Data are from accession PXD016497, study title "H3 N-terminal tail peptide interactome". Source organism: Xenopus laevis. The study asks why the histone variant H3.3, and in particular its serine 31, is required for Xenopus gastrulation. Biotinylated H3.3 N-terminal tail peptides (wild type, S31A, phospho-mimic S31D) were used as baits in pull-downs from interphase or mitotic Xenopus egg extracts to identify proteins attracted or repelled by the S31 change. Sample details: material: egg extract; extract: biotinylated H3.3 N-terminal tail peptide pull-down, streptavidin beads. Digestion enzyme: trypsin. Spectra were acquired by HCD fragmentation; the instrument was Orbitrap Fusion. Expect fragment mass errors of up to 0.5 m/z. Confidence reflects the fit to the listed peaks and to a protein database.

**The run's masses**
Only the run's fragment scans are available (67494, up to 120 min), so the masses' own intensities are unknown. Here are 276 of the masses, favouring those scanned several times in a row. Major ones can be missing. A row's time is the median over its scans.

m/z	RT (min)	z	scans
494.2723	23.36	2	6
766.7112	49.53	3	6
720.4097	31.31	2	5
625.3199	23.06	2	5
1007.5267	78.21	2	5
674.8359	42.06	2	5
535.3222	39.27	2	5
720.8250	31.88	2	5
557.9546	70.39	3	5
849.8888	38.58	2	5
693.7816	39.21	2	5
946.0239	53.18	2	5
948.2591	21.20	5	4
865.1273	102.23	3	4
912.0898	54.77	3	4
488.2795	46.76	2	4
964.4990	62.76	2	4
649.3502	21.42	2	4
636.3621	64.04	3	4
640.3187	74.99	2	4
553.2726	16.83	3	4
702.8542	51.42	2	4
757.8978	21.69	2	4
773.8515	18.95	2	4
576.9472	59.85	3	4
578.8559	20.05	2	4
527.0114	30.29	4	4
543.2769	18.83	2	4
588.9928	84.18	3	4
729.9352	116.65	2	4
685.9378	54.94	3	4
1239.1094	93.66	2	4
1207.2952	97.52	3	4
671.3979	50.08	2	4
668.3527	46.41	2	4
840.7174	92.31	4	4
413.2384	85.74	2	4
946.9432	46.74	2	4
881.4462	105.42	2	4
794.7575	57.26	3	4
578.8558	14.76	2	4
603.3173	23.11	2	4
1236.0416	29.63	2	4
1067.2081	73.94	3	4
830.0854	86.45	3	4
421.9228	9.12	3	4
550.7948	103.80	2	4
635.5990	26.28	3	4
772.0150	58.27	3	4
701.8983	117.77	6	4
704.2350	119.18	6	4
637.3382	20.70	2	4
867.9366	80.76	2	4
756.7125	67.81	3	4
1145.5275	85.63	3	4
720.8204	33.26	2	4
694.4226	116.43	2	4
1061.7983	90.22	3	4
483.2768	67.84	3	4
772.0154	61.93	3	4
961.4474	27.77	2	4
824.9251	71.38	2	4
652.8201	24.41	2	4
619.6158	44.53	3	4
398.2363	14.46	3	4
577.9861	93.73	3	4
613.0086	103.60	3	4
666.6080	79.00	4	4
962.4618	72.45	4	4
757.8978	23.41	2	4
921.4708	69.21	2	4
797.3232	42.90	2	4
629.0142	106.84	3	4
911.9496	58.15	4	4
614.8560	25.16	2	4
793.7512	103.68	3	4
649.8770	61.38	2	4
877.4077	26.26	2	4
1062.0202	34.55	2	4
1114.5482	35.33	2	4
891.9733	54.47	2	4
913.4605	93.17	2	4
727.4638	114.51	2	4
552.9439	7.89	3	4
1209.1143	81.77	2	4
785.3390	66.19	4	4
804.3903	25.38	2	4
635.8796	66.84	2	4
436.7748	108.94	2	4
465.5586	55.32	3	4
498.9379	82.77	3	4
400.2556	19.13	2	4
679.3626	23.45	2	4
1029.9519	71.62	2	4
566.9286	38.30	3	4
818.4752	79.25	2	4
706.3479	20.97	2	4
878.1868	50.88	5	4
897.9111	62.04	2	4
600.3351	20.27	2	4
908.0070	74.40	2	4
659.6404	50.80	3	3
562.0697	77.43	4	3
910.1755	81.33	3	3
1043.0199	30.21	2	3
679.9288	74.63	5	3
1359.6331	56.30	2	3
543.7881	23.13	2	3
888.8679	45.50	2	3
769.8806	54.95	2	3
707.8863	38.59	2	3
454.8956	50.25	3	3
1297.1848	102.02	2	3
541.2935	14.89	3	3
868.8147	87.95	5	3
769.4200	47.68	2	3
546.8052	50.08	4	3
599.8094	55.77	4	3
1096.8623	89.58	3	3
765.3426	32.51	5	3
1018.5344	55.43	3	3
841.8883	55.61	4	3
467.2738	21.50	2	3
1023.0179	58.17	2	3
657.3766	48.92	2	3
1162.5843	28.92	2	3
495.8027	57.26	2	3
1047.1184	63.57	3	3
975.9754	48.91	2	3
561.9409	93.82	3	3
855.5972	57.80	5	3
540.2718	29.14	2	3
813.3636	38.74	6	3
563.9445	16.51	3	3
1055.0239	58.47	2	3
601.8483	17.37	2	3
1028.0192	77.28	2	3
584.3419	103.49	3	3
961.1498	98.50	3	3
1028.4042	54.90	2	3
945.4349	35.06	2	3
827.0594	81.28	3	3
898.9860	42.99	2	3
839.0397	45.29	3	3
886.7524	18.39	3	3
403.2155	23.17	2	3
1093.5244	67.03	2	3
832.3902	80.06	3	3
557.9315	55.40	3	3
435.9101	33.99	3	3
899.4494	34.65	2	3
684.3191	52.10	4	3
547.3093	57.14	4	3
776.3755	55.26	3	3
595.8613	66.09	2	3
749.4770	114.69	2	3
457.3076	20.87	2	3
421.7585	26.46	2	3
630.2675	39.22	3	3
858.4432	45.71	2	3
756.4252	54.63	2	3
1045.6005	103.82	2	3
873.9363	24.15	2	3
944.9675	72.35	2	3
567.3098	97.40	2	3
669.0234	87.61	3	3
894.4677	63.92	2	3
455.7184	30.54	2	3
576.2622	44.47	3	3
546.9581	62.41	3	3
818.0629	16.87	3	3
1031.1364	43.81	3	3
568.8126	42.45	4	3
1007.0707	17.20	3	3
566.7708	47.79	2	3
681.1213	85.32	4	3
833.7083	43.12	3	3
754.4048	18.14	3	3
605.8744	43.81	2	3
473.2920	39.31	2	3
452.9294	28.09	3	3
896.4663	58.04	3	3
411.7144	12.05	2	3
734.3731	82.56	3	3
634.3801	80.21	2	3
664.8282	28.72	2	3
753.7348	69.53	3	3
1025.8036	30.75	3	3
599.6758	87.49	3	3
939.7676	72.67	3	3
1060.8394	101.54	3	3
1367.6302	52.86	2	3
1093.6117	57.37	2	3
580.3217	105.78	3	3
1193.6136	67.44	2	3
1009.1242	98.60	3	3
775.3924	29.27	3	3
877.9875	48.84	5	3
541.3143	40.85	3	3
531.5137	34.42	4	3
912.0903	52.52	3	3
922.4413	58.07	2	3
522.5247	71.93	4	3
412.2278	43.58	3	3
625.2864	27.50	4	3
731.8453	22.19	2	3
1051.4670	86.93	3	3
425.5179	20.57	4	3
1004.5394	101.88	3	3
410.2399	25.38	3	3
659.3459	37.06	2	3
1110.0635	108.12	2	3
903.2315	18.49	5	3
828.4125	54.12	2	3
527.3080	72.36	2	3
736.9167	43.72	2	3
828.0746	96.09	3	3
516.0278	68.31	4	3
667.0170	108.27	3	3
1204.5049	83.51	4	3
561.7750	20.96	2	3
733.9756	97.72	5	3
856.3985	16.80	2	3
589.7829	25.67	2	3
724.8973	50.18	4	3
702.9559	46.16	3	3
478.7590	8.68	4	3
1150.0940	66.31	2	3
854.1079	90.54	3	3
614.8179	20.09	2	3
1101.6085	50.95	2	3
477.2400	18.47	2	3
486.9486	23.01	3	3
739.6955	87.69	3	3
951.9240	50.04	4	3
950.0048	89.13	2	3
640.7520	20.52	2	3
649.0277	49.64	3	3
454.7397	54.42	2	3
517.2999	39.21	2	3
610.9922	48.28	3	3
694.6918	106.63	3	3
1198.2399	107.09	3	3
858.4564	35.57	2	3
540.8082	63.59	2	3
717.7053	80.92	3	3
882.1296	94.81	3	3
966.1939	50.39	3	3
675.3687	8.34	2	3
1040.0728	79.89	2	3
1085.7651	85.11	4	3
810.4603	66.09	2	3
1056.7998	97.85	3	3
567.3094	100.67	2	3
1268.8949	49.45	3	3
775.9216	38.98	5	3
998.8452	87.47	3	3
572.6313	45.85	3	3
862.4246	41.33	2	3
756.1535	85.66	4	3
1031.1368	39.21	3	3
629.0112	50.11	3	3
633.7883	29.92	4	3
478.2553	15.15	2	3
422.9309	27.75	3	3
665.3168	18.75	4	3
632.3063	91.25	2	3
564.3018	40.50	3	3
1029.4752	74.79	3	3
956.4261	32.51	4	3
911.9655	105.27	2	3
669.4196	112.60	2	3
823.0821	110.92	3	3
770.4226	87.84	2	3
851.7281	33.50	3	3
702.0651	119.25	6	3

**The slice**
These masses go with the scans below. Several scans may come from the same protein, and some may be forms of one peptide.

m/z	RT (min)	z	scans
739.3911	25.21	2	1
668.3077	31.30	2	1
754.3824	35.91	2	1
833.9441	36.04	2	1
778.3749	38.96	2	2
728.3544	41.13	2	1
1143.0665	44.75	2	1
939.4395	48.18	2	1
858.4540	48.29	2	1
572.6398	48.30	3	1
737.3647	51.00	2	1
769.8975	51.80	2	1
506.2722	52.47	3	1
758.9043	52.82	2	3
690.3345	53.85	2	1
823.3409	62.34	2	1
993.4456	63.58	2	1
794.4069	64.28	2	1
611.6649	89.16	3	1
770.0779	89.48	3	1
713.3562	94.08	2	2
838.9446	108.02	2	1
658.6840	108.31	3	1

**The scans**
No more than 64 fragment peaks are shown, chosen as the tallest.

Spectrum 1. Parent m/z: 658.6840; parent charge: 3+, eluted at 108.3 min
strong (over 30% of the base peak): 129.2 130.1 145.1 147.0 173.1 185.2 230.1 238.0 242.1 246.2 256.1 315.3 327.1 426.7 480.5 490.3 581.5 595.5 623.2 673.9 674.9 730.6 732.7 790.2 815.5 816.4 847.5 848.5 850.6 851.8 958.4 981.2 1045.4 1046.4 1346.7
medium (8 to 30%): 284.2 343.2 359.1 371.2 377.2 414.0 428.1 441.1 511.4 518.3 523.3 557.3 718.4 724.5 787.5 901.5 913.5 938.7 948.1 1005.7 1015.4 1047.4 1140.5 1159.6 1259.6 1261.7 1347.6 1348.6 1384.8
Peaks accounted for: 147.0 y(1) +K; 246.2 y(2) +V; 377.2 y(3) +M; 490.3 y(4) +L; 718.4 y(6) +ID; 958.4 y(8) +HC; 1045.4 y(9) +S; 523.3 y(9)^2; 1259.6 y(11) +TL; 1346.7 y(12) +S; 673.9 y(12)^2; 730.6 y(13)^2 +L; 815.5 y(15)^2 +GI; 901.5 y(17)^2 +TA; 173.1 b(2) +AT; 129.2 y(1)-H2O; 359.1 y(3)-H2O; 256.1 b(3)-H2O; 327.1 b(4)-H2O; 145.1 a(2); 1046.4 y(9) isotope; 1347.6 y(12) isotope
Candidate sequences:
* ATTAGILSTLSHCIDLMVK - very strong
From: a variant or close relative of Ceramide transfer protein (cert1, Q6NRZ4)

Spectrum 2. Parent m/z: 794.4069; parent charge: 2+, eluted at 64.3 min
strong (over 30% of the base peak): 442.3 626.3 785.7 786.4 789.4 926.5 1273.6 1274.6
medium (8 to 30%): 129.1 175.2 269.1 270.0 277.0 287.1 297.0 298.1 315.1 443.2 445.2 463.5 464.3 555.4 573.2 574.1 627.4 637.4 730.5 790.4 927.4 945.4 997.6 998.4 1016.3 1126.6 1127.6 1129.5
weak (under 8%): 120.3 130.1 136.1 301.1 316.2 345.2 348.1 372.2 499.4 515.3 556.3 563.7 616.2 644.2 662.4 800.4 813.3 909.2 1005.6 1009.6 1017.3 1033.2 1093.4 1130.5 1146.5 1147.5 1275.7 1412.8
Peaks accounted for: 175.2 y(1) +R; 345.2 y(3) +LG; 442.3 y(4) +P; 555.4 y(5) +L; 626.3 y(6) +A; 789.4 y(7) +Y; 926.5 y(8) +H; 464.3 y(8)^2; 997.6 y(9) +A; 499.4 y(9)^2; 1126.6 y(10) +E; 1273.6 y(11) +F; 637.4 y(11)^2; 730.5 y(12)^2 +W; 315.1 b(2) +QW; 662.4 b(5) +FEA; 1146.5 b(9); 297.0 b(2)-H2O; 445.2 b(3)-NH3; 573.2 b(4)-H2O; 574.1 b(4)-NH3; 644.2 b(5)-H2O; 945.4 b(7)-NH3; 1016.3 b(8)-NH3; 1129.5 b(9)-NH3; 287.1 a(2); 785.7 parent-H2O^2; 786.4 parent-NH3^2; 136.1 imm(Y); 443.2 y(4) isotope; 556.3 y(5) isotope; 627.4 y(6) isotope; 790.4 y(7) isotope; 927.4 y(8) isotope; 998.4 y(9) isotope; 1017.3 b(8)-NH3 isotope; 1127.6 y(10) isotope; 1130.5 b(9)-NH3 isotope; 1274.6 y(11) isotope
Candidate sequences:
* QWFEAHYALPLGR - very strong
From: Small ribosomal subunit protein eS8 (rps8, Q7SYU0)

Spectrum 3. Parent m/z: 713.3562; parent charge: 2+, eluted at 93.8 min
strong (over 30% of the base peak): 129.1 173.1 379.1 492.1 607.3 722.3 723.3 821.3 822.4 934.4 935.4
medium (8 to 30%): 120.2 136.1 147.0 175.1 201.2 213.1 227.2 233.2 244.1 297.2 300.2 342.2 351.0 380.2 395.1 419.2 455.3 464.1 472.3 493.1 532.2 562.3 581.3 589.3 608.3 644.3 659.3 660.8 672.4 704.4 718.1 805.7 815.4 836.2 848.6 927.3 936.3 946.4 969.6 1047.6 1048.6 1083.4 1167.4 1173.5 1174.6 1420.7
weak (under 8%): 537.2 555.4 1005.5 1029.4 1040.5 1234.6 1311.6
Peaks accounted for: 175.1 y(1) +R; 419.2 y(3) +PF; 607.3 y(5) +ST; 722.3 y(6) +D; 821.3 y(7) +V; 934.4 y(8) +L; 1047.6 y(9) +L; 581.3 y(10)^2 +I; 1311.6 y(11) +C[+47.9847]; 379.1 b(3) +NC[+47.9847]I; 492.1 b(4) +L; 589.3 y(5)-H2O; 1029.4 y(9)-H2O; 1234.6 b(11)-NH3; 351.0 a(3); 464.1 a(4); 380.2 b(3) isotope; 493.1 b(4) isotope; 608.3 y(5) isotope; 723.3 y(6) isotope; 822.4 y(7) isotope; 935.4 y(8) isotope; 1048.6 y(9) isotope
Candidate sequences:
* NC[+47.9847]ILLVDSTPFR - moderate
From: Small ribosomal subunit protein eS8 (rps8, Q7SYU0), if the peptide is right

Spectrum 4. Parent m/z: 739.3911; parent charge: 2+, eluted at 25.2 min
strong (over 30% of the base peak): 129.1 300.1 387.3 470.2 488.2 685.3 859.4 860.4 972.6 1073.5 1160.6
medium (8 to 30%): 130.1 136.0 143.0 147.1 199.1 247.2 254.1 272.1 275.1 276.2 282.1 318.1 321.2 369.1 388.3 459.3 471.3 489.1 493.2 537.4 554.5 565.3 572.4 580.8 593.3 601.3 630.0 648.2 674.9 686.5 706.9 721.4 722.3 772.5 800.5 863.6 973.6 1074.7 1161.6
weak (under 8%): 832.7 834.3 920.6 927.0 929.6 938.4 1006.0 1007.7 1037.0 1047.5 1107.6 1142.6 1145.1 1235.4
Peaks accounted for: 147.1 y(1) +K; 275.1 y(2) +K; 388.3 y(3) +I; 459.3 y(4) +A; 685.3 y(6) +PE; 772.5 y(7) +S; 859.4 y(8) +S; 972.6 y(9) +I; 1073.5 y(10) +T; 537.4 y(10)^2; 1160.6 y(11) +S; 580.8 y(11)^2; 674.9 y(13)^2 +ST; 318.1 b(3) +[+42.0106]-SST; 129.1 y(1)-H2O; 1142.6 y(11)-H2O; 199.1 b(2)-H2O; 300.1 b(3)-H2O; 488.2 b(5)-H2O; 601.3 b(6)-H2O; 489.1 b(5)-H2O isotope; 686.5 y(6) isotope; 860.4 y(8) isotope; 973.6 y(9) isotope; 1161.6 y(11) isotope
Candidate sequences:
* [+42.0106]-SSTSTISSPEAIKK - very strong
From: Protein MON2 homolog (mon2.S, A0A8J1MTA8)

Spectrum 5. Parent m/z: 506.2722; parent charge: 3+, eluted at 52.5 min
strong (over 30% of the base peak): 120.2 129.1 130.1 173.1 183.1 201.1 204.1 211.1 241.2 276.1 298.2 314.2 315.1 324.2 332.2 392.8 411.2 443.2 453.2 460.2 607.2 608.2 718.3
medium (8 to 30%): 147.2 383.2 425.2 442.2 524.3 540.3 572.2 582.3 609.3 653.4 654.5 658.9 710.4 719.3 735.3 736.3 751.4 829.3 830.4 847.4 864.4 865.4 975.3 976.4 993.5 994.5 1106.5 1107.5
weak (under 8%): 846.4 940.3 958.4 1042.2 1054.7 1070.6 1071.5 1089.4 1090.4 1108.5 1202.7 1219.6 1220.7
Peaks accounted for: 147.2 y(1) +K; 204.1 y(2) +G; 332.2 y(3) +Q; 460.2 y(4) +Q; 607.2 y(5) +F; 735.3 y(6) +Q; 864.4 y(7) +E; 993.5 y(8) +E; 1106.5 y(9) +L; 1219.6 y(10) +L; 658.9 y(11)^2 +P; 201.1 b(2) +IS; 298.2 b(3) +P; 411.2 b(4) +L; 524.3 b(5) +L; 653.4 b(6) +E; 129.1 y(1)-H2O; 314.2 y(3)-H2O; 315.1 y(3)-NH3; 442.2 y(4)-H2O; 443.2 y(4)-NH3; 846.4 y(7)-H2O; 847.4 y(7)-NH3; 976.4 y(8)-NH3; 1202.7 y(10)-NH3; 183.1 b(2)-H2O; 173.1 a(2); 120.2 imm(F); 608.2 y(5) isotope; 654.5 b(6) isotope; 736.3 y(6) isotope; 865.4 y(7) isotope; 994.5 y(8) isotope; 1107.5 y(9) isotope; 1220.7 y(10) isotope
Candidate sequences:
* ISPLLEEQFQQGK - very strong
From: Small ribosomal subunit protein eS8 (rps8, Q7SYU0)

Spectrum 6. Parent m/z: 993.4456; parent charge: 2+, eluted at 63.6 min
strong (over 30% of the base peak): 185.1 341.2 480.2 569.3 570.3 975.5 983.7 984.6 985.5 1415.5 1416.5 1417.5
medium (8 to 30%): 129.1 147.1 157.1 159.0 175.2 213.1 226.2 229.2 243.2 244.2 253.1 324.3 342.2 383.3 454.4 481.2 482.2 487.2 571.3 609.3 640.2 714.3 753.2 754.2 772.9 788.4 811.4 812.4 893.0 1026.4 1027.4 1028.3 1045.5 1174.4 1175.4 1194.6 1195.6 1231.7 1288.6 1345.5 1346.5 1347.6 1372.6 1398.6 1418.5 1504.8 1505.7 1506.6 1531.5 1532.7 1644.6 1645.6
Peaks accounted for: 175.2 y(1) +R; 482.2 y(4) +CCT; 1028.3 y(9); 1346.5 y(12) +GNF; 1417.5 y(13) +A; 1645.6 y(15) +LD; 185.1 b(2) +AL; 341.2 b(3) +R; 454.4 b(4) +L; 569.3 b(5) +D; 811.4 b(8) +AGN; 1045.5 b(10) +FS; 1231.7 b(11) +W; 1288.6 b(12) +G; 1504.8 b(14) +SE; 324.3 b(3)-NH3; 157.1 a(2) or y(1)-H2O; 984.6 parent-H2O^2; 159.0 imm(W); 1347.6 y(12) isotope; 1418.5 y(13) isotope
Candidate sequences:
* ALRLDAGNFSWGSECCTR - strong
From: Small ribosomal subunit protein eS8 (rps8, Q7SYU0)

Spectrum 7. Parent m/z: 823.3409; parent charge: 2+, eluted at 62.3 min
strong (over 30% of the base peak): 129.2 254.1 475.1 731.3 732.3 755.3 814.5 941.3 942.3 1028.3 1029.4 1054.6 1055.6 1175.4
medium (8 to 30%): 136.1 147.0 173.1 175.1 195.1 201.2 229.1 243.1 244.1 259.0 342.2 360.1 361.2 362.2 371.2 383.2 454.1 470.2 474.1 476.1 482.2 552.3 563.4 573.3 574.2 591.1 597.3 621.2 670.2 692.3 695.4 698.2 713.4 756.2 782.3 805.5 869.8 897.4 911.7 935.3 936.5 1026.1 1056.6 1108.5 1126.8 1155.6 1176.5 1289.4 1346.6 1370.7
Compared with scan 6, the neutral mass is about 340.21 Da lighter. The peaks in common include scan 6's y(1), y(4), y(9) and y(12). Shifted by that mass: that scan's b(5) to 229.1 (b(2) here).
Peaks accounted for: 175.1 y(1) +R; 482.2 y(4) +CCT; 698.2 y(6) +SE; 755.3 y(7) +G; 941.3 y(8) +W; 1028.3 y(9) +S; 1175.4 y(10) +F; 1289.4 y(11) +N; 1346.6 y(12) +G; 229.1 b(2) +LD; 259.0 y(2)-NH3; 454.1 b(5)-NH3; 201.2 a(2); 814.5 parent-H2O^2; 756.2 y(7) isotope; 942.3 y(8) isotope; 1029.4 y(9) isotope; 1176.5 y(10) isotope
Candidate sequences:
* LDAGNFSWGSECCTR - very strong
From: Small ribosomal subunit protein eS8 (rps8, Q7SYU0)

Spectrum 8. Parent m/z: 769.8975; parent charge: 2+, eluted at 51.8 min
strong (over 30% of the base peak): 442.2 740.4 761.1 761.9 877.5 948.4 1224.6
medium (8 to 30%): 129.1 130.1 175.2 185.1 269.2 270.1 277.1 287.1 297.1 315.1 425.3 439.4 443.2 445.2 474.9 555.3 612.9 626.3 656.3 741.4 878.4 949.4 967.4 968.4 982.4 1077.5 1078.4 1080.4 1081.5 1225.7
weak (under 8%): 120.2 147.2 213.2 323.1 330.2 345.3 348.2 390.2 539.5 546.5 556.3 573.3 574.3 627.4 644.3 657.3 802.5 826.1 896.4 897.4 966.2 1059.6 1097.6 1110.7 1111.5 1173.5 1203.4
Peaks accounted for: 175.2 y(1) +R; 345.3 y(3) +LG; 442.2 y(4) +P; 555.3 y(5) +L; 626.3 y(6) +A; 740.4 y(7) +N; 877.5 y(8) +H; 439.4 y(8)^2; 948.4 y(9) +A; 474.9 y(9)^2; 1077.5 y(10) +E; 539.5 y(10)^2; 1224.6 y(11) +F; 612.9 y(11)^2; 315.1 b(2) +QW; 1097.6 b(9); 425.3 y(4)-NH3; 1059.6 y(10)-H2O; 297.1 b(2)-H2O; 445.2 b(3)-NH3; 573.3 b(4)-H2O; 644.3 b(5)-H2O; 896.4 b(7)-NH3; 966.2 b(8)-H2O; 967.4 b(8)-NH3; 1080.4 b(9)-NH3; 287.1 a(2); 761.1 parent-H2O^2; 443.2 y(4) isotope; 556.3 y(5) isotope; 627.4 y(6) isotope; 741.4 y(7) isotope; 878.4 y(8) isotope; 949.4 y(9) isotope; 968.4 b(8)-NH3 isotope; 1078.4 y(10) isotope; 1081.5 b(9)-NH3 isotope; 1225.7 y(11) isotope
Candidate sequences:
* QWFEAHNALPLGR - very strong
From: a variant or close relative of Small ribosomal subunit protein eS8 (rps8, Q7SYU0)

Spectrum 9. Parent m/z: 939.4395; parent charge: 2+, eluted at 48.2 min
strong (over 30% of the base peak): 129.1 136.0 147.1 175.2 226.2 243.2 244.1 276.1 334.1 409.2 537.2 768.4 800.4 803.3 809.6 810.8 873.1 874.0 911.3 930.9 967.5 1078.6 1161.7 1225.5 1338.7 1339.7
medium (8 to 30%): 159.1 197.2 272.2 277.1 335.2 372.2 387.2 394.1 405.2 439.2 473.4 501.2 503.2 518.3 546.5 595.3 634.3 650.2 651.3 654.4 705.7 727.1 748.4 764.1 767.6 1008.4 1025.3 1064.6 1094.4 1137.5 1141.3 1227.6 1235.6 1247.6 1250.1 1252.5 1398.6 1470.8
Peaks accounted for: 409.2 y(3) +FEN; 537.2 y(4) +K; 651.3 y(5) +N; 911.3 y(7) +PY; 1025.3 y(8) +N; 334.1 b(3) +YGL; 967.5 b(8); 1064.6 b(9) +P; 1227.6 b(10) +Y; 634.3 y(5)-NH3; 1008.4 y(8)-NH3; 1252.5 y(10)-NH3
Candidate sequences:
* YGLFKEDNPYNKFEN - very strong
From: MGC85116 protein (pttg1ip.L, Q5FWP1)

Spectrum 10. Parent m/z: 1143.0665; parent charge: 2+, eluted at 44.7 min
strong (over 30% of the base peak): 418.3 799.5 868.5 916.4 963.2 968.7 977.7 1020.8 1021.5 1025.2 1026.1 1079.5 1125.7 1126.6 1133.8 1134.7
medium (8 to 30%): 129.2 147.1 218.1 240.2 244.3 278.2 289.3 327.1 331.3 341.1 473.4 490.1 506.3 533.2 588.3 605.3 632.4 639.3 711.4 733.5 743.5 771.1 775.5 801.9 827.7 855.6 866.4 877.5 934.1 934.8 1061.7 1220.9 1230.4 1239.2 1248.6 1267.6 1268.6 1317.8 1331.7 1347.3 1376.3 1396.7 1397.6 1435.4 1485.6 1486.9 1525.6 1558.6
Peaks accounted for: -
Candidate sequences: no peptide assigned

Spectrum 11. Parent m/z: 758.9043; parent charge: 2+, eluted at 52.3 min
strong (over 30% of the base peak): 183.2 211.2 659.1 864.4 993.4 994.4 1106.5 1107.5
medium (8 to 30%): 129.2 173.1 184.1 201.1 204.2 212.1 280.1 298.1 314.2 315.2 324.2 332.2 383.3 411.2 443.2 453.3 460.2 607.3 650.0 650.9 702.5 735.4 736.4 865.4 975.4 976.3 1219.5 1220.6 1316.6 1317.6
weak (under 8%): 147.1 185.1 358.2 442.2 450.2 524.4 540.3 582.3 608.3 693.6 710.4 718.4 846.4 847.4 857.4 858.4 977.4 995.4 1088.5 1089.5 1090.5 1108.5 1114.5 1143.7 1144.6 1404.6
Same neutral mass as scan 5, at another charge and at about the same time. The peaks in common include that scan's y(4), y(5), y(6), y(7), y(8), y(9), y(10) and y(11)^2.
Peaks accounted for: 147.1 y(1) +K; 204.2 y(2) +G; 332.2 y(3) +Q; 460.2 y(4) +Q; 607.3 y(5) +F; 735.4 y(6) +Q; 864.4 y(7) +E; 993.4 y(8) +E; 1106.5 y(9) +L; 1219.5 y(10) +L; 1316.6 y(11) +P; 659.1 y(11)^2; 702.5 y(12)^2 +S; 201.1 b(2) +IS; 298.1 b(3) +P; 411.2 b(4) +L; 524.4 b(5) +L; 129.2 y(1)-H2O; 314.2 y(3)-H2O; 315.2 y(3)-NH3; 442.2 y(4)-H2O; 443.2 y(4)-NH3; 718.4 y(6)-NH3; 846.4 y(7)-H2O; 847.4 y(7)-NH3; 975.4 y(8)-H2O; 976.3 y(8)-NH3; 1088.5 y(9)-H2O; 1089.5 y(9)-NH3; 650.0 y(11)-H2O^2; 183.2 b(2)-H2O; 280.1 b(3)-H2O; 173.1 a(2); 383.3 a(4); 608.3 y(5) isotope; 736.4 y(6) isotope; 865.4 y(7) isotope; 977.4 y(8)-NH3 isotope; 994.4 y(8) isotope; 1090.5 y(9)-NH3 isotope; 1107.5 y(9) isotope; 1220.6 y(10) isotope; 1317.6 y(11) isotope
Candidate sequences:
* ISPLLEEQFQQGK - very strong
From: Small ribosomal subunit protein eS8 (rps8, Q7SYU0)

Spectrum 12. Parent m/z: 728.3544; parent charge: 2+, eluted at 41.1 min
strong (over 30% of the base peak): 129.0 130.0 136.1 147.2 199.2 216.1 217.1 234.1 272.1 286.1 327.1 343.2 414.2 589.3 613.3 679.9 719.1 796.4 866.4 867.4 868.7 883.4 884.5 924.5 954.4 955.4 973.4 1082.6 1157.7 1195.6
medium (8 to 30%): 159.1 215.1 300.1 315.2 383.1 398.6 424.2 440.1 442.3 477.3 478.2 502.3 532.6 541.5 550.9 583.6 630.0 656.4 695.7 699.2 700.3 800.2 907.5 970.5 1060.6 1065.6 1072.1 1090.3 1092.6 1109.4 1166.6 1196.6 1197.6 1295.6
Peaks accounted for: -
Candidate sequences: unknown

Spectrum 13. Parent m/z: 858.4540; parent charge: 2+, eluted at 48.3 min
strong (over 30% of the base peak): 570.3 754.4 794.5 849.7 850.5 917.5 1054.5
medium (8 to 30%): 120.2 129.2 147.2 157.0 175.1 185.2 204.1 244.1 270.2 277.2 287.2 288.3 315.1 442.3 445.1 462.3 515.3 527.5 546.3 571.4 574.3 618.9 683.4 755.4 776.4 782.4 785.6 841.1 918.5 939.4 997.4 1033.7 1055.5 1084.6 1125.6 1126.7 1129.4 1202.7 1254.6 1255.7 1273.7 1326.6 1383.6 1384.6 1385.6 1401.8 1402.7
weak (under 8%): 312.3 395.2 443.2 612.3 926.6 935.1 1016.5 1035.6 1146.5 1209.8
Against scan 2, the neutral mass is about 128.09 Da heavier. Recurring here: scan 2's b(2) and b(9). Shifted by that mass: scan 2's y(4) to 570.3 (y(5) here), y(5) to 683.4 (y(6) here), y(6) to 754.4 (y(7) here), y(7) to 917.5 (y(8) here), y(8) to 1054.5 (y(9) here).
Peaks accounted for: 147.2 y(1) +K; 570.3 y(5); 683.4 y(6) +L; 754.4 y(7) +A; 917.5 y(8) +Y; 1054.5 y(9) +H; 1125.6 y(10) +A; 1254.6 y(11) +E; 1401.8 y(12) +F; 794.5 y(13)^2 +W; 315.1 b(2) +QW; 462.3 b(3) +F; 1146.5 b(9); 618.9 y(11)-H2O^2; 445.1 b(3)-NH3; 574.3 b(4)-NH3; 782.4 b(6)-NH3; 1016.5 b(8)-NH3; 1129.4 b(9)-NH3; 287.2 a(2); 849.7 parent-H2O^2; 571.4 y(5) isotope; 755.4 y(7) isotope; 918.5 y(8) isotope; 1055.5 y(9) isotope; 1255.7 y(11) isotope; 1402.7 y(12) isotope
Candidate sequences:
* QWFEAHYALPLGRK - very strong
From: Small ribosomal subunit protein eS8 (rps8, Q7SYU0)

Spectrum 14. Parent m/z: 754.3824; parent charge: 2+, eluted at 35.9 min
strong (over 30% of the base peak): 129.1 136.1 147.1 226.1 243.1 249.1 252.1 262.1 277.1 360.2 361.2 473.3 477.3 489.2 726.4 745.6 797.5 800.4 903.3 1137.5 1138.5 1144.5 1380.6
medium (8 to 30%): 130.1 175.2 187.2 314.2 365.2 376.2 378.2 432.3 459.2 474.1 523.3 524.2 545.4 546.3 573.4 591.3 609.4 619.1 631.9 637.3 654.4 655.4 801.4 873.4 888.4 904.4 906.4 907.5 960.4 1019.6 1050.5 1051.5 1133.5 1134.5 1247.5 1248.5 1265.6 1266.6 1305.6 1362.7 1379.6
Peaks accounted for: 147.1 y(1) +K; 262.1 y(2) +D; 489.2 y(4) +NL; 800.4 y(7) +PTI; 903.3 y(8) +C; 1050.5 y(9) +F; 1137.5 y(10) +S; 1265.6 y(11) +Q; 1379.6 y(12) +N; 243.1 b(2) +KN; 906.4 b(8); 1019.6 b(9) +I; 1133.5 b(10) +N; 129.1 y(1)-H2O; 1362.7 y(12)-NH3; 226.1 b(2)-NH3; 888.4 b(8)-H2O; 745.6 parent-H2O^2; 801.4 y(7) isotope; 904.4 y(8) isotope; 907.5 b(8) isotope; 1051.5 y(9) isotope; 1138.5 y(10) isotope; 1266.6 y(11) isotope
Candidate sequences:
* KNQSFCPTINLDK - very strong
From: Large ribosomal subunit protein uL15 (rpl27a, P47830)

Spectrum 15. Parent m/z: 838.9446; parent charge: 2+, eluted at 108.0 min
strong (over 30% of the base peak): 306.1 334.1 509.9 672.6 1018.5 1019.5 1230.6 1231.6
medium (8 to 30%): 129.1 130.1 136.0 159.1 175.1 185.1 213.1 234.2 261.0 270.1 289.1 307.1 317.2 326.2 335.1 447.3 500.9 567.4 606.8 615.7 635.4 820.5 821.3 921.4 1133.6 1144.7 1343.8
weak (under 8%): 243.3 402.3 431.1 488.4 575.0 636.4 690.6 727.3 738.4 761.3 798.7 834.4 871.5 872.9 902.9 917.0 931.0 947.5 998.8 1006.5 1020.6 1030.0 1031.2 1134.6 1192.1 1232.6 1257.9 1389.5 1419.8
Peaks accounted for: 175.1 y(1) +R; 488.4 y(4) +SLI; 635.4 y(5) +F; 820.5 y(7) +GQ; 921.4 y(8) +T; 1018.5 y(9) +P; 509.9 y(9)^2; 1133.6 y(10) +D; 567.4 y(10)^2; 1230.6 y(11) +P; 615.7 y(11)^2; 1343.8 y(12) +L; 672.6 y(12)^2; 334.1 b(2) +WF; 447.3 b(3) +L; 270.1 y(2)-H2O; 500.9 y(9)-H2O^2; 606.8 y(11)-H2O^2; 738.4 b(6)-H2O; 306.1 a(2); 821.3 y(7) isotope; 1019.5 y(9) isotope; 1134.6 y(10) isotope; 1231.6 y(11) isotope
Candidate sequences:
* WFLPDPTGQFSLIR - very strong
From: Glycosyltransferase 8 domain-containing protein 1 (glt8d1.S, A0A8J1KKI2)

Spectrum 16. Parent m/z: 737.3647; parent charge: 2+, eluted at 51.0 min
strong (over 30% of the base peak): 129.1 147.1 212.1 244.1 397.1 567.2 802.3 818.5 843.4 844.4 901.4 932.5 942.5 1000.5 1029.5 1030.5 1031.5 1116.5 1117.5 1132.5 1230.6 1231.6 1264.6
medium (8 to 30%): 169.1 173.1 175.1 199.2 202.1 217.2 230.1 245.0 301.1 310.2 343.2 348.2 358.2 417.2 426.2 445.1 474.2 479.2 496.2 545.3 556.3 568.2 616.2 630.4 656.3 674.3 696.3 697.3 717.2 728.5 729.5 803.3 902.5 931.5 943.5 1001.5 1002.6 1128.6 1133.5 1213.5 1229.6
Peaks accounted for: 147.1 y(1) +K; 310.2 y(2) +Y; 397.1 y(3) +S; 496.2 y(4) +V; 567.2 y(5) +A; 696.3 y(6) +E; 843.4 y(7) +F; 942.5 y(8) +V; 1029.5 y(9) +S; 1116.5 y(10) +S; 1230.6 y(11) +N; 616.2 y(11)^2; 244.1 b(3) +SGV; 358.2 b(4) +N; 445.1 b(5) +S; 129.1 y(1)-H2O; 479.2 y(4)-NH3; 1213.5 y(11)-NH3; 656.3 y(12)-H2O^2; 417.2 a(5); 728.5 parent-H2O^2; 568.2 y(5) isotope; 844.4 y(7) isotope; 943.5 y(8) isotope; 1030.5 y(9) isotope; 1231.6 y(11) isotope
Candidate sequences:
* SGVNSSVFEAVSYK - very strong
From: Cystatin domain-containing protein (XELAEV_18011255mg, A0A974DLJ1)

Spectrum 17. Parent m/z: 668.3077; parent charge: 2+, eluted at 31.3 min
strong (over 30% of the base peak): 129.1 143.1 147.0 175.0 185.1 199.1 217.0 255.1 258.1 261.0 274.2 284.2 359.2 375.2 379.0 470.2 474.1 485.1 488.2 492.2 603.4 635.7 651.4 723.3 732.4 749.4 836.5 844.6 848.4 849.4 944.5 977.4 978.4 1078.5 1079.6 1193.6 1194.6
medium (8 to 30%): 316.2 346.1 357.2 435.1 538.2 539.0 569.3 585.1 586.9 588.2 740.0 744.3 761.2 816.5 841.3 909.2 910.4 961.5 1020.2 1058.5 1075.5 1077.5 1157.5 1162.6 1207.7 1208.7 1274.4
Peaks accounted for: 147.0 y(1) +K; 379.0 y(3) +CE; 492.2 y(4) +I; 749.4 y(6) +QE; 375.2 y(6)^2; 848.4 y(7) +V; 977.4 y(8) +E; 1078.5 y(9) +T; 1193.6 y(10) +D; 143.1 b(2) +AA; 258.1 b(3) +D; 359.2 b(4) +T; 488.2 b(5) +E; 129.1 y(1)-H2O; 470.2 b(5)-H2O; 569.3 b(6)-H2O; 849.4 y(7) isotope; 978.4 y(8) isotope; 1194.6 y(10) isotope
Candidate sequences:
* AADTEVQEICEK - very strong
From: Cystatin domain-containing protein (XELAEV_18011255mg, A0A974DLJ1)

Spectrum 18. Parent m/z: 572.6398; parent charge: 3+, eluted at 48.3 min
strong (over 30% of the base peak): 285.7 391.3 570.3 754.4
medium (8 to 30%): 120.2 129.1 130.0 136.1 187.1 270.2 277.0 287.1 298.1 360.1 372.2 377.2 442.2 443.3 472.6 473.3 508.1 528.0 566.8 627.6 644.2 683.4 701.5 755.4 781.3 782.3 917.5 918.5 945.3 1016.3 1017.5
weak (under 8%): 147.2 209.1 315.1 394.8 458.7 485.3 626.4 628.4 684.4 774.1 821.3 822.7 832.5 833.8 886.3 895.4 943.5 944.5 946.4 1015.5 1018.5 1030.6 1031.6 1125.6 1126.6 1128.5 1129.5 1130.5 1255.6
Same neutral mass as scan 13, in a different charge state and at about the same time. The peaks in common include that scan's b(2), y(1), y(5), y(6), y(7), y(8) and y(10).
Peaks accounted for: 147.2 y(1) +K; 360.1 y(3) +GR; 473.3 y(4) +L; 570.3 y(5) +P; 285.7 y(5)^2; 683.4 y(6) +L; 754.4 y(7) +A; 917.5 y(8) +Y; 528.0 y(9)^2 +H; 1125.6 y(10) +A; 701.5 y(12)^2 +FE; 315.1 b(2) +QW; 129.1 y(1)-H2O; 298.1 b(2)-NH3; 644.2 b(5)-H2O; 781.3 b(6)-H2O; 782.3 b(6)-NH3; 391.3 b(6)-H2O^2; 472.6 b(7)-H2O^2; 1016.3 b(8)-NH3; 508.1 b(8)-H2O^2; 1128.5 b(9)-H2O; 1129.5 b(9)-NH3; 287.1 a(2); 566.8 parent-H2O^3; 120.2 imm(F); 136.1 imm(Y); 755.4 y(7) isotope; 918.5 y(8) isotope; 1017.5 b(8)-NH3 isotope; 1126.6 y(10) isotope; 1130.5 b(9)-NH3 isotope
Candidate sequences:
* QWFEAHYALPLGRK - very strong
From: Small ribosomal subunit protein eS8 (rps8, Q7SYU0)

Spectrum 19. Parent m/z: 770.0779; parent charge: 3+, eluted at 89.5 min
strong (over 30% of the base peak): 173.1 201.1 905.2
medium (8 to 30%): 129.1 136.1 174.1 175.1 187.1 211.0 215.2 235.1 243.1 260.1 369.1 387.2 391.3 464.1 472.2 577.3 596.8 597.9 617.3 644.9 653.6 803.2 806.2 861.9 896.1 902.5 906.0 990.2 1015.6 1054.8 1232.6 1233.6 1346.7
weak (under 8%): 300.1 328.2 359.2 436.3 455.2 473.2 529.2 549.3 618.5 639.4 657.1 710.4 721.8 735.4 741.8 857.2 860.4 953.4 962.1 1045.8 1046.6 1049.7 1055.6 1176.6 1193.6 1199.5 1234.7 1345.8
Peaks accounted for: 260.1 y(2) +LK; 391.3 y(3) +M; 617.3 y(5) +LL; 860.4 y(7) +QD; 1232.6 y(11); 1345.8 y(12) +L; 806.2 y(15)^2 +AGH; 905.2 y(17)^2 +PT; 990.2 y(19)^2 +GL; 1054.8 y(20)^2 +E; 201.1 b(2) +SI; 387.2 b(4) +EG; 129.1 y(1)-H2O; 243.1 y(2)-NH3; 896.1 y(17)-H2O^2; 369.1 b(4)-H2O; 173.1 a(2); 359.2 a(4); 472.2 a(5)
Candidate sequences:
* SIEGLPTAGHLGSLDQDLLMLK - very strong
From: Oxysterol-binding protein (osbpl11.L, Q2KHS3)

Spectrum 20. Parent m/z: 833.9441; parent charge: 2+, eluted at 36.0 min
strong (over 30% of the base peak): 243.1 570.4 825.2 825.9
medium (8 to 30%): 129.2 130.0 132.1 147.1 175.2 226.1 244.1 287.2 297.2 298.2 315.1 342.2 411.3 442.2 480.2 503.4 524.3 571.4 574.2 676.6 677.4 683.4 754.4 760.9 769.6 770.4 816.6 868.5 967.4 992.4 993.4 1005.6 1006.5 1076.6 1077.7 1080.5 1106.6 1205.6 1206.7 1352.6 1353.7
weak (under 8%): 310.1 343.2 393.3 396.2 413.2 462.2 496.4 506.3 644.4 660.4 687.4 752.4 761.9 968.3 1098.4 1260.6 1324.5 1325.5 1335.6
Relative to scan 8, the neutral mass is about 128.09 Da heavier. Shared peaks include that scan's b(2). Moved by the same mass: that scan's y(4) to 570.4 (y(5) here), y(5) to 683.4 (y(6) here), y(6) to 754.4 (y(7) here), y(7) to 868.5 (y(8) here), y(8) to 1005.6 (y(9) here).
Peaks accounted for: 147.1 y(1) +K; 570.4 y(5); 683.4 y(6) +L; 754.4 y(7) +A; 868.5 y(8) +N; 1005.6 y(9) +H; 503.4 y(9)^2; 1076.6 y(10) +A; 1205.6 y(11) +E; 1352.6 y(12) +F; 770.4 y(13)^2 +W; 315.1 b(2) +QW; 462.2 b(3) +F; 342.2 y(3)-H2O; 1335.6 y(12)-NH3; 297.2 b(2)-H2O; 298.2 b(2)-NH3; 574.2 b(4)-NH3; 644.4 b(5)-H2O; 967.4 b(8)-NH3; 1080.5 b(9)-NH3; 287.2 a(2); 760.9 b(13)^2 or y(13)-H2O^2; 825.2 parent-H2O^2; 825.9 parent-NH3^2; 571.4 y(5) isotope; 968.3 b(8)-NH3 isotope; 1006.5 y(9) isotope; 1077.7 y(10) isotope; 1353.7 y(12) isotope
Candidate sequences:
* QWFEAHNALPLGRK - very strong
From: a variant or close relative of Small ribosomal subunit protein eS8 (rps8, Q7SYU0)

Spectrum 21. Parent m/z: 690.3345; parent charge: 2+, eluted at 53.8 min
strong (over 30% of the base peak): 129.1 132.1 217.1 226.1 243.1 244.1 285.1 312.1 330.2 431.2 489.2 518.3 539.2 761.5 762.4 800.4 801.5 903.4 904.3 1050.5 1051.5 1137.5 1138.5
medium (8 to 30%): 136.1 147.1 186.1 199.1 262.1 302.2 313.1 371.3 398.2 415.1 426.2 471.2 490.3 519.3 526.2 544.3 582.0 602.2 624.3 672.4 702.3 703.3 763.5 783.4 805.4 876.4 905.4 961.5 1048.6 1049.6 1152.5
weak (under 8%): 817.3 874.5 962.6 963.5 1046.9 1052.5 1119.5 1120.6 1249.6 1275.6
Compared with scan 14, the neutral mass is about 128.10 Da lighter. Recurring here: that scan's y(1), y(2), y(4), y(7), y(8), y(9) and y(10).
Peaks accounted for: 147.1 y(1) +K; 262.1 y(2) +D; 489.2 y(4) +NL; 602.2 y(5) +I; 703.3 y(6) +T; 800.4 y(7) +P; 903.4 y(8) +C; 1050.5 y(9) +F; 1137.5 y(10) +S; 243.1 b(2) +NQ; 330.2 b(3) +S; 129.1 y(1)-H2O; 471.2 y(4)-H2O; 783.4 y(7)-NH3; 1119.5 y(10)-H2O; 624.3 y(11)-H2O^2; 226.1 b(2)-NH3; 312.1 b(3)-H2O; 874.5 b(8)-NH3; 302.2 a(3); 490.3 y(4) isotope; 801.5 y(7) isotope; 904.3 y(8) isotope; 1138.5 y(10) isotope
Candidate sequences:
* NQSFCPTINLDK - very strong
From: Large ribosomal subunit protein uL15 (rpl27a, P47830)

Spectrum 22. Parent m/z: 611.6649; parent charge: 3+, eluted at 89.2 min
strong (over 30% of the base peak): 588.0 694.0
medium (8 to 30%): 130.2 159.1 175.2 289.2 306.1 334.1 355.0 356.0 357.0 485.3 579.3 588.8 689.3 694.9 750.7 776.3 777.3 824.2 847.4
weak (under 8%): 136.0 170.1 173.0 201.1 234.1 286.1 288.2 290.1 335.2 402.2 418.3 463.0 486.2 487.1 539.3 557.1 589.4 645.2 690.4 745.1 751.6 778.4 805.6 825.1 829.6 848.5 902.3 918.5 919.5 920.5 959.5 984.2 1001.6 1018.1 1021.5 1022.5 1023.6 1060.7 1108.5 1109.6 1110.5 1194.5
Relative to scan 15, the neutral mass is about 156.10 Da heavier. The peaks in common include that scan's b(2) and y(1). Shifted by that mass, divided by the ion's charge: scan 15's y(9)^2 to 588.0 (y(10)^2 here), y(10)^2 to 645.2 (y(11)^2 here), y(11)^2 to 694.0 (y(12)^2 here), y(12)^2 to 750.7 (y(13)^2 here).
Peaks accounted for: 175.2 y(1) +R; 588.0 y(10)^2; 645.2 y(11)^2 +D; 694.0 y(12)^2 +P; 750.7 y(13)^2 +L; 824.2 y(14)^2 +F; 334.1 b(2) +WF; 306.1 a(2); 159.1 imm(W)
Candidate sequences:
* WFLPDPTGQFSLIRR - very strong
From: Glycosyltransferase 8 domain-containing protein 1 (glt8d1.S, A0A8J1KKI2)

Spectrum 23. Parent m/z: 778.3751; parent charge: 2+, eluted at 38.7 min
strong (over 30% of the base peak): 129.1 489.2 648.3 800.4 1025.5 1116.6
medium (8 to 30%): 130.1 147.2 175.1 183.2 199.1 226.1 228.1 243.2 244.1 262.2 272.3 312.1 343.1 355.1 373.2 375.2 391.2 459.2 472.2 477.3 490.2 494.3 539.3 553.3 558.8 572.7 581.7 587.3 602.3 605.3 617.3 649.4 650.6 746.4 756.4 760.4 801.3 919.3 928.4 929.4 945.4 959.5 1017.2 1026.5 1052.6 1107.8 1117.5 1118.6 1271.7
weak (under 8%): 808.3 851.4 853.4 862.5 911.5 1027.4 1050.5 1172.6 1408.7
Relative to scan 14, the neutral mass is about 47.99 Da heavier. The peaks in common include scan 14's b(2), y(1), y(2), y(4) and y(7).
Peaks accounted for: 147.2 y(1) +K; 262.2 y(2) +D; 375.2 y(3) +L; 489.2 y(4) +N; 602.3 y(5) +I; 800.4 y(7) +PT; 243.2 b(2) +KN; 605.3 b(5) +QSF; 756.4 b(6) +C[+47.9847]; 853.4 b(7) +P; 129.1 y(1)-H2O; 472.2 y(4)-NH3; 226.1 b(2)-NH3; 587.3 b(5)-H2O; 1050.5 b(9)-NH3; 343.1 a(3) or y(6)-H2O^2; 648.3 b(11)^2 or y(11)-H2O^2; 490.2 y(4) isotope; 801.3 y(7) isotope
Candidate sequences:
* KNQSFC[+47.9847]PTINLDK - strong
From: Large ribosomal subunit protein uL15 (rpl27a, P47830)

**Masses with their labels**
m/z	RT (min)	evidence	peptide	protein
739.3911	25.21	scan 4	[+42.0106]-SSTSTISSPEAIKK	mon2.S
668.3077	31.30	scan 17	AADTEVQEICEK	Cystatin domain-containing protein (A0A974DLJ1)
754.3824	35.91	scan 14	KNQSFCPTINLDK	rpl27a
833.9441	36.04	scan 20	QWFEAHNALPLGRK	a variant or close relative of rps8
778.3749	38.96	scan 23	KNQSFC[+47.9847]PTINLDK	rpl27a
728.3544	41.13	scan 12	unknown	-
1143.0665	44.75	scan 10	unknown	-
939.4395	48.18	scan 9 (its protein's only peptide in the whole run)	YGLFKEDNPYNKFEN	pttg1ip.L (rests on one peptide)
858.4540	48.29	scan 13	QWFEAHYALPLGRK	rps8
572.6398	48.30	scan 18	QWFEAHYALPLGRK	rps8
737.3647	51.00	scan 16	SGVNSSVFEAVSYK	Cystatin domain-containing protein (A0A974DLJ1)
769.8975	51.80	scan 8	QWFEAHNALPLGR	a variant or close relative of rps8
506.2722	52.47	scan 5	ISPLLEEQFQQGK	rps8
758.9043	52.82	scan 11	ISPLLEEQFQQGK	rps8
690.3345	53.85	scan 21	NQSFCPTINLDK	rpl27a
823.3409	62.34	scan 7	LDAGNFSWGSECCTR	rps8
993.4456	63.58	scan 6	ALRLDAGNFSWGSECCTR	rps8
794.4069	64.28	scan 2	QWFEAHYALPLGR	rps8
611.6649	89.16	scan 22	WFLPDPTGQFSLIRR	glt8d1.S
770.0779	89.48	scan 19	SIEGLPTAGHLGSLDQDLLMLK	osbpl11.L
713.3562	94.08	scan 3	NC[+47.9847]ILLVDSTPFR (uncertain)	rps8, if the peptide is right
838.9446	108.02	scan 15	WFLPDPTGQFSLIR	glt8d1.S
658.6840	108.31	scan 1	ATTAGILSTLSHCIDLMVK	a variant or close relative of cert1

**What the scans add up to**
- Scans 2, 5, 6, 7, 8, 11, 13, 18 and 20: 7 peptides of Small ribosomal subunit protein eS8 (rps8, Q7SYU0) or of its close relatives. Scan 3 may belong here too.
- Scans 14, 21 and 23: 2 peptides of Large ribosomal subunit protein uL15 (rpl27a, P47830). These scans cover residues 65-77 of its 148 residues.
- Scans 15 and 22: 2 peptides of Glycosyltransferase 8 domain-containing protein 1 (glt8d1.S, A0A8J1KKI2). These scans cover residues 349-363 of its 371 residues.
- Scans 16 and 17: 2 peptides of Cystatin domain-containing protein (XELAEV_18011255mg, A0A974DLJ1). These scans cover residues 14-25 and 34-47 of its 101 residues.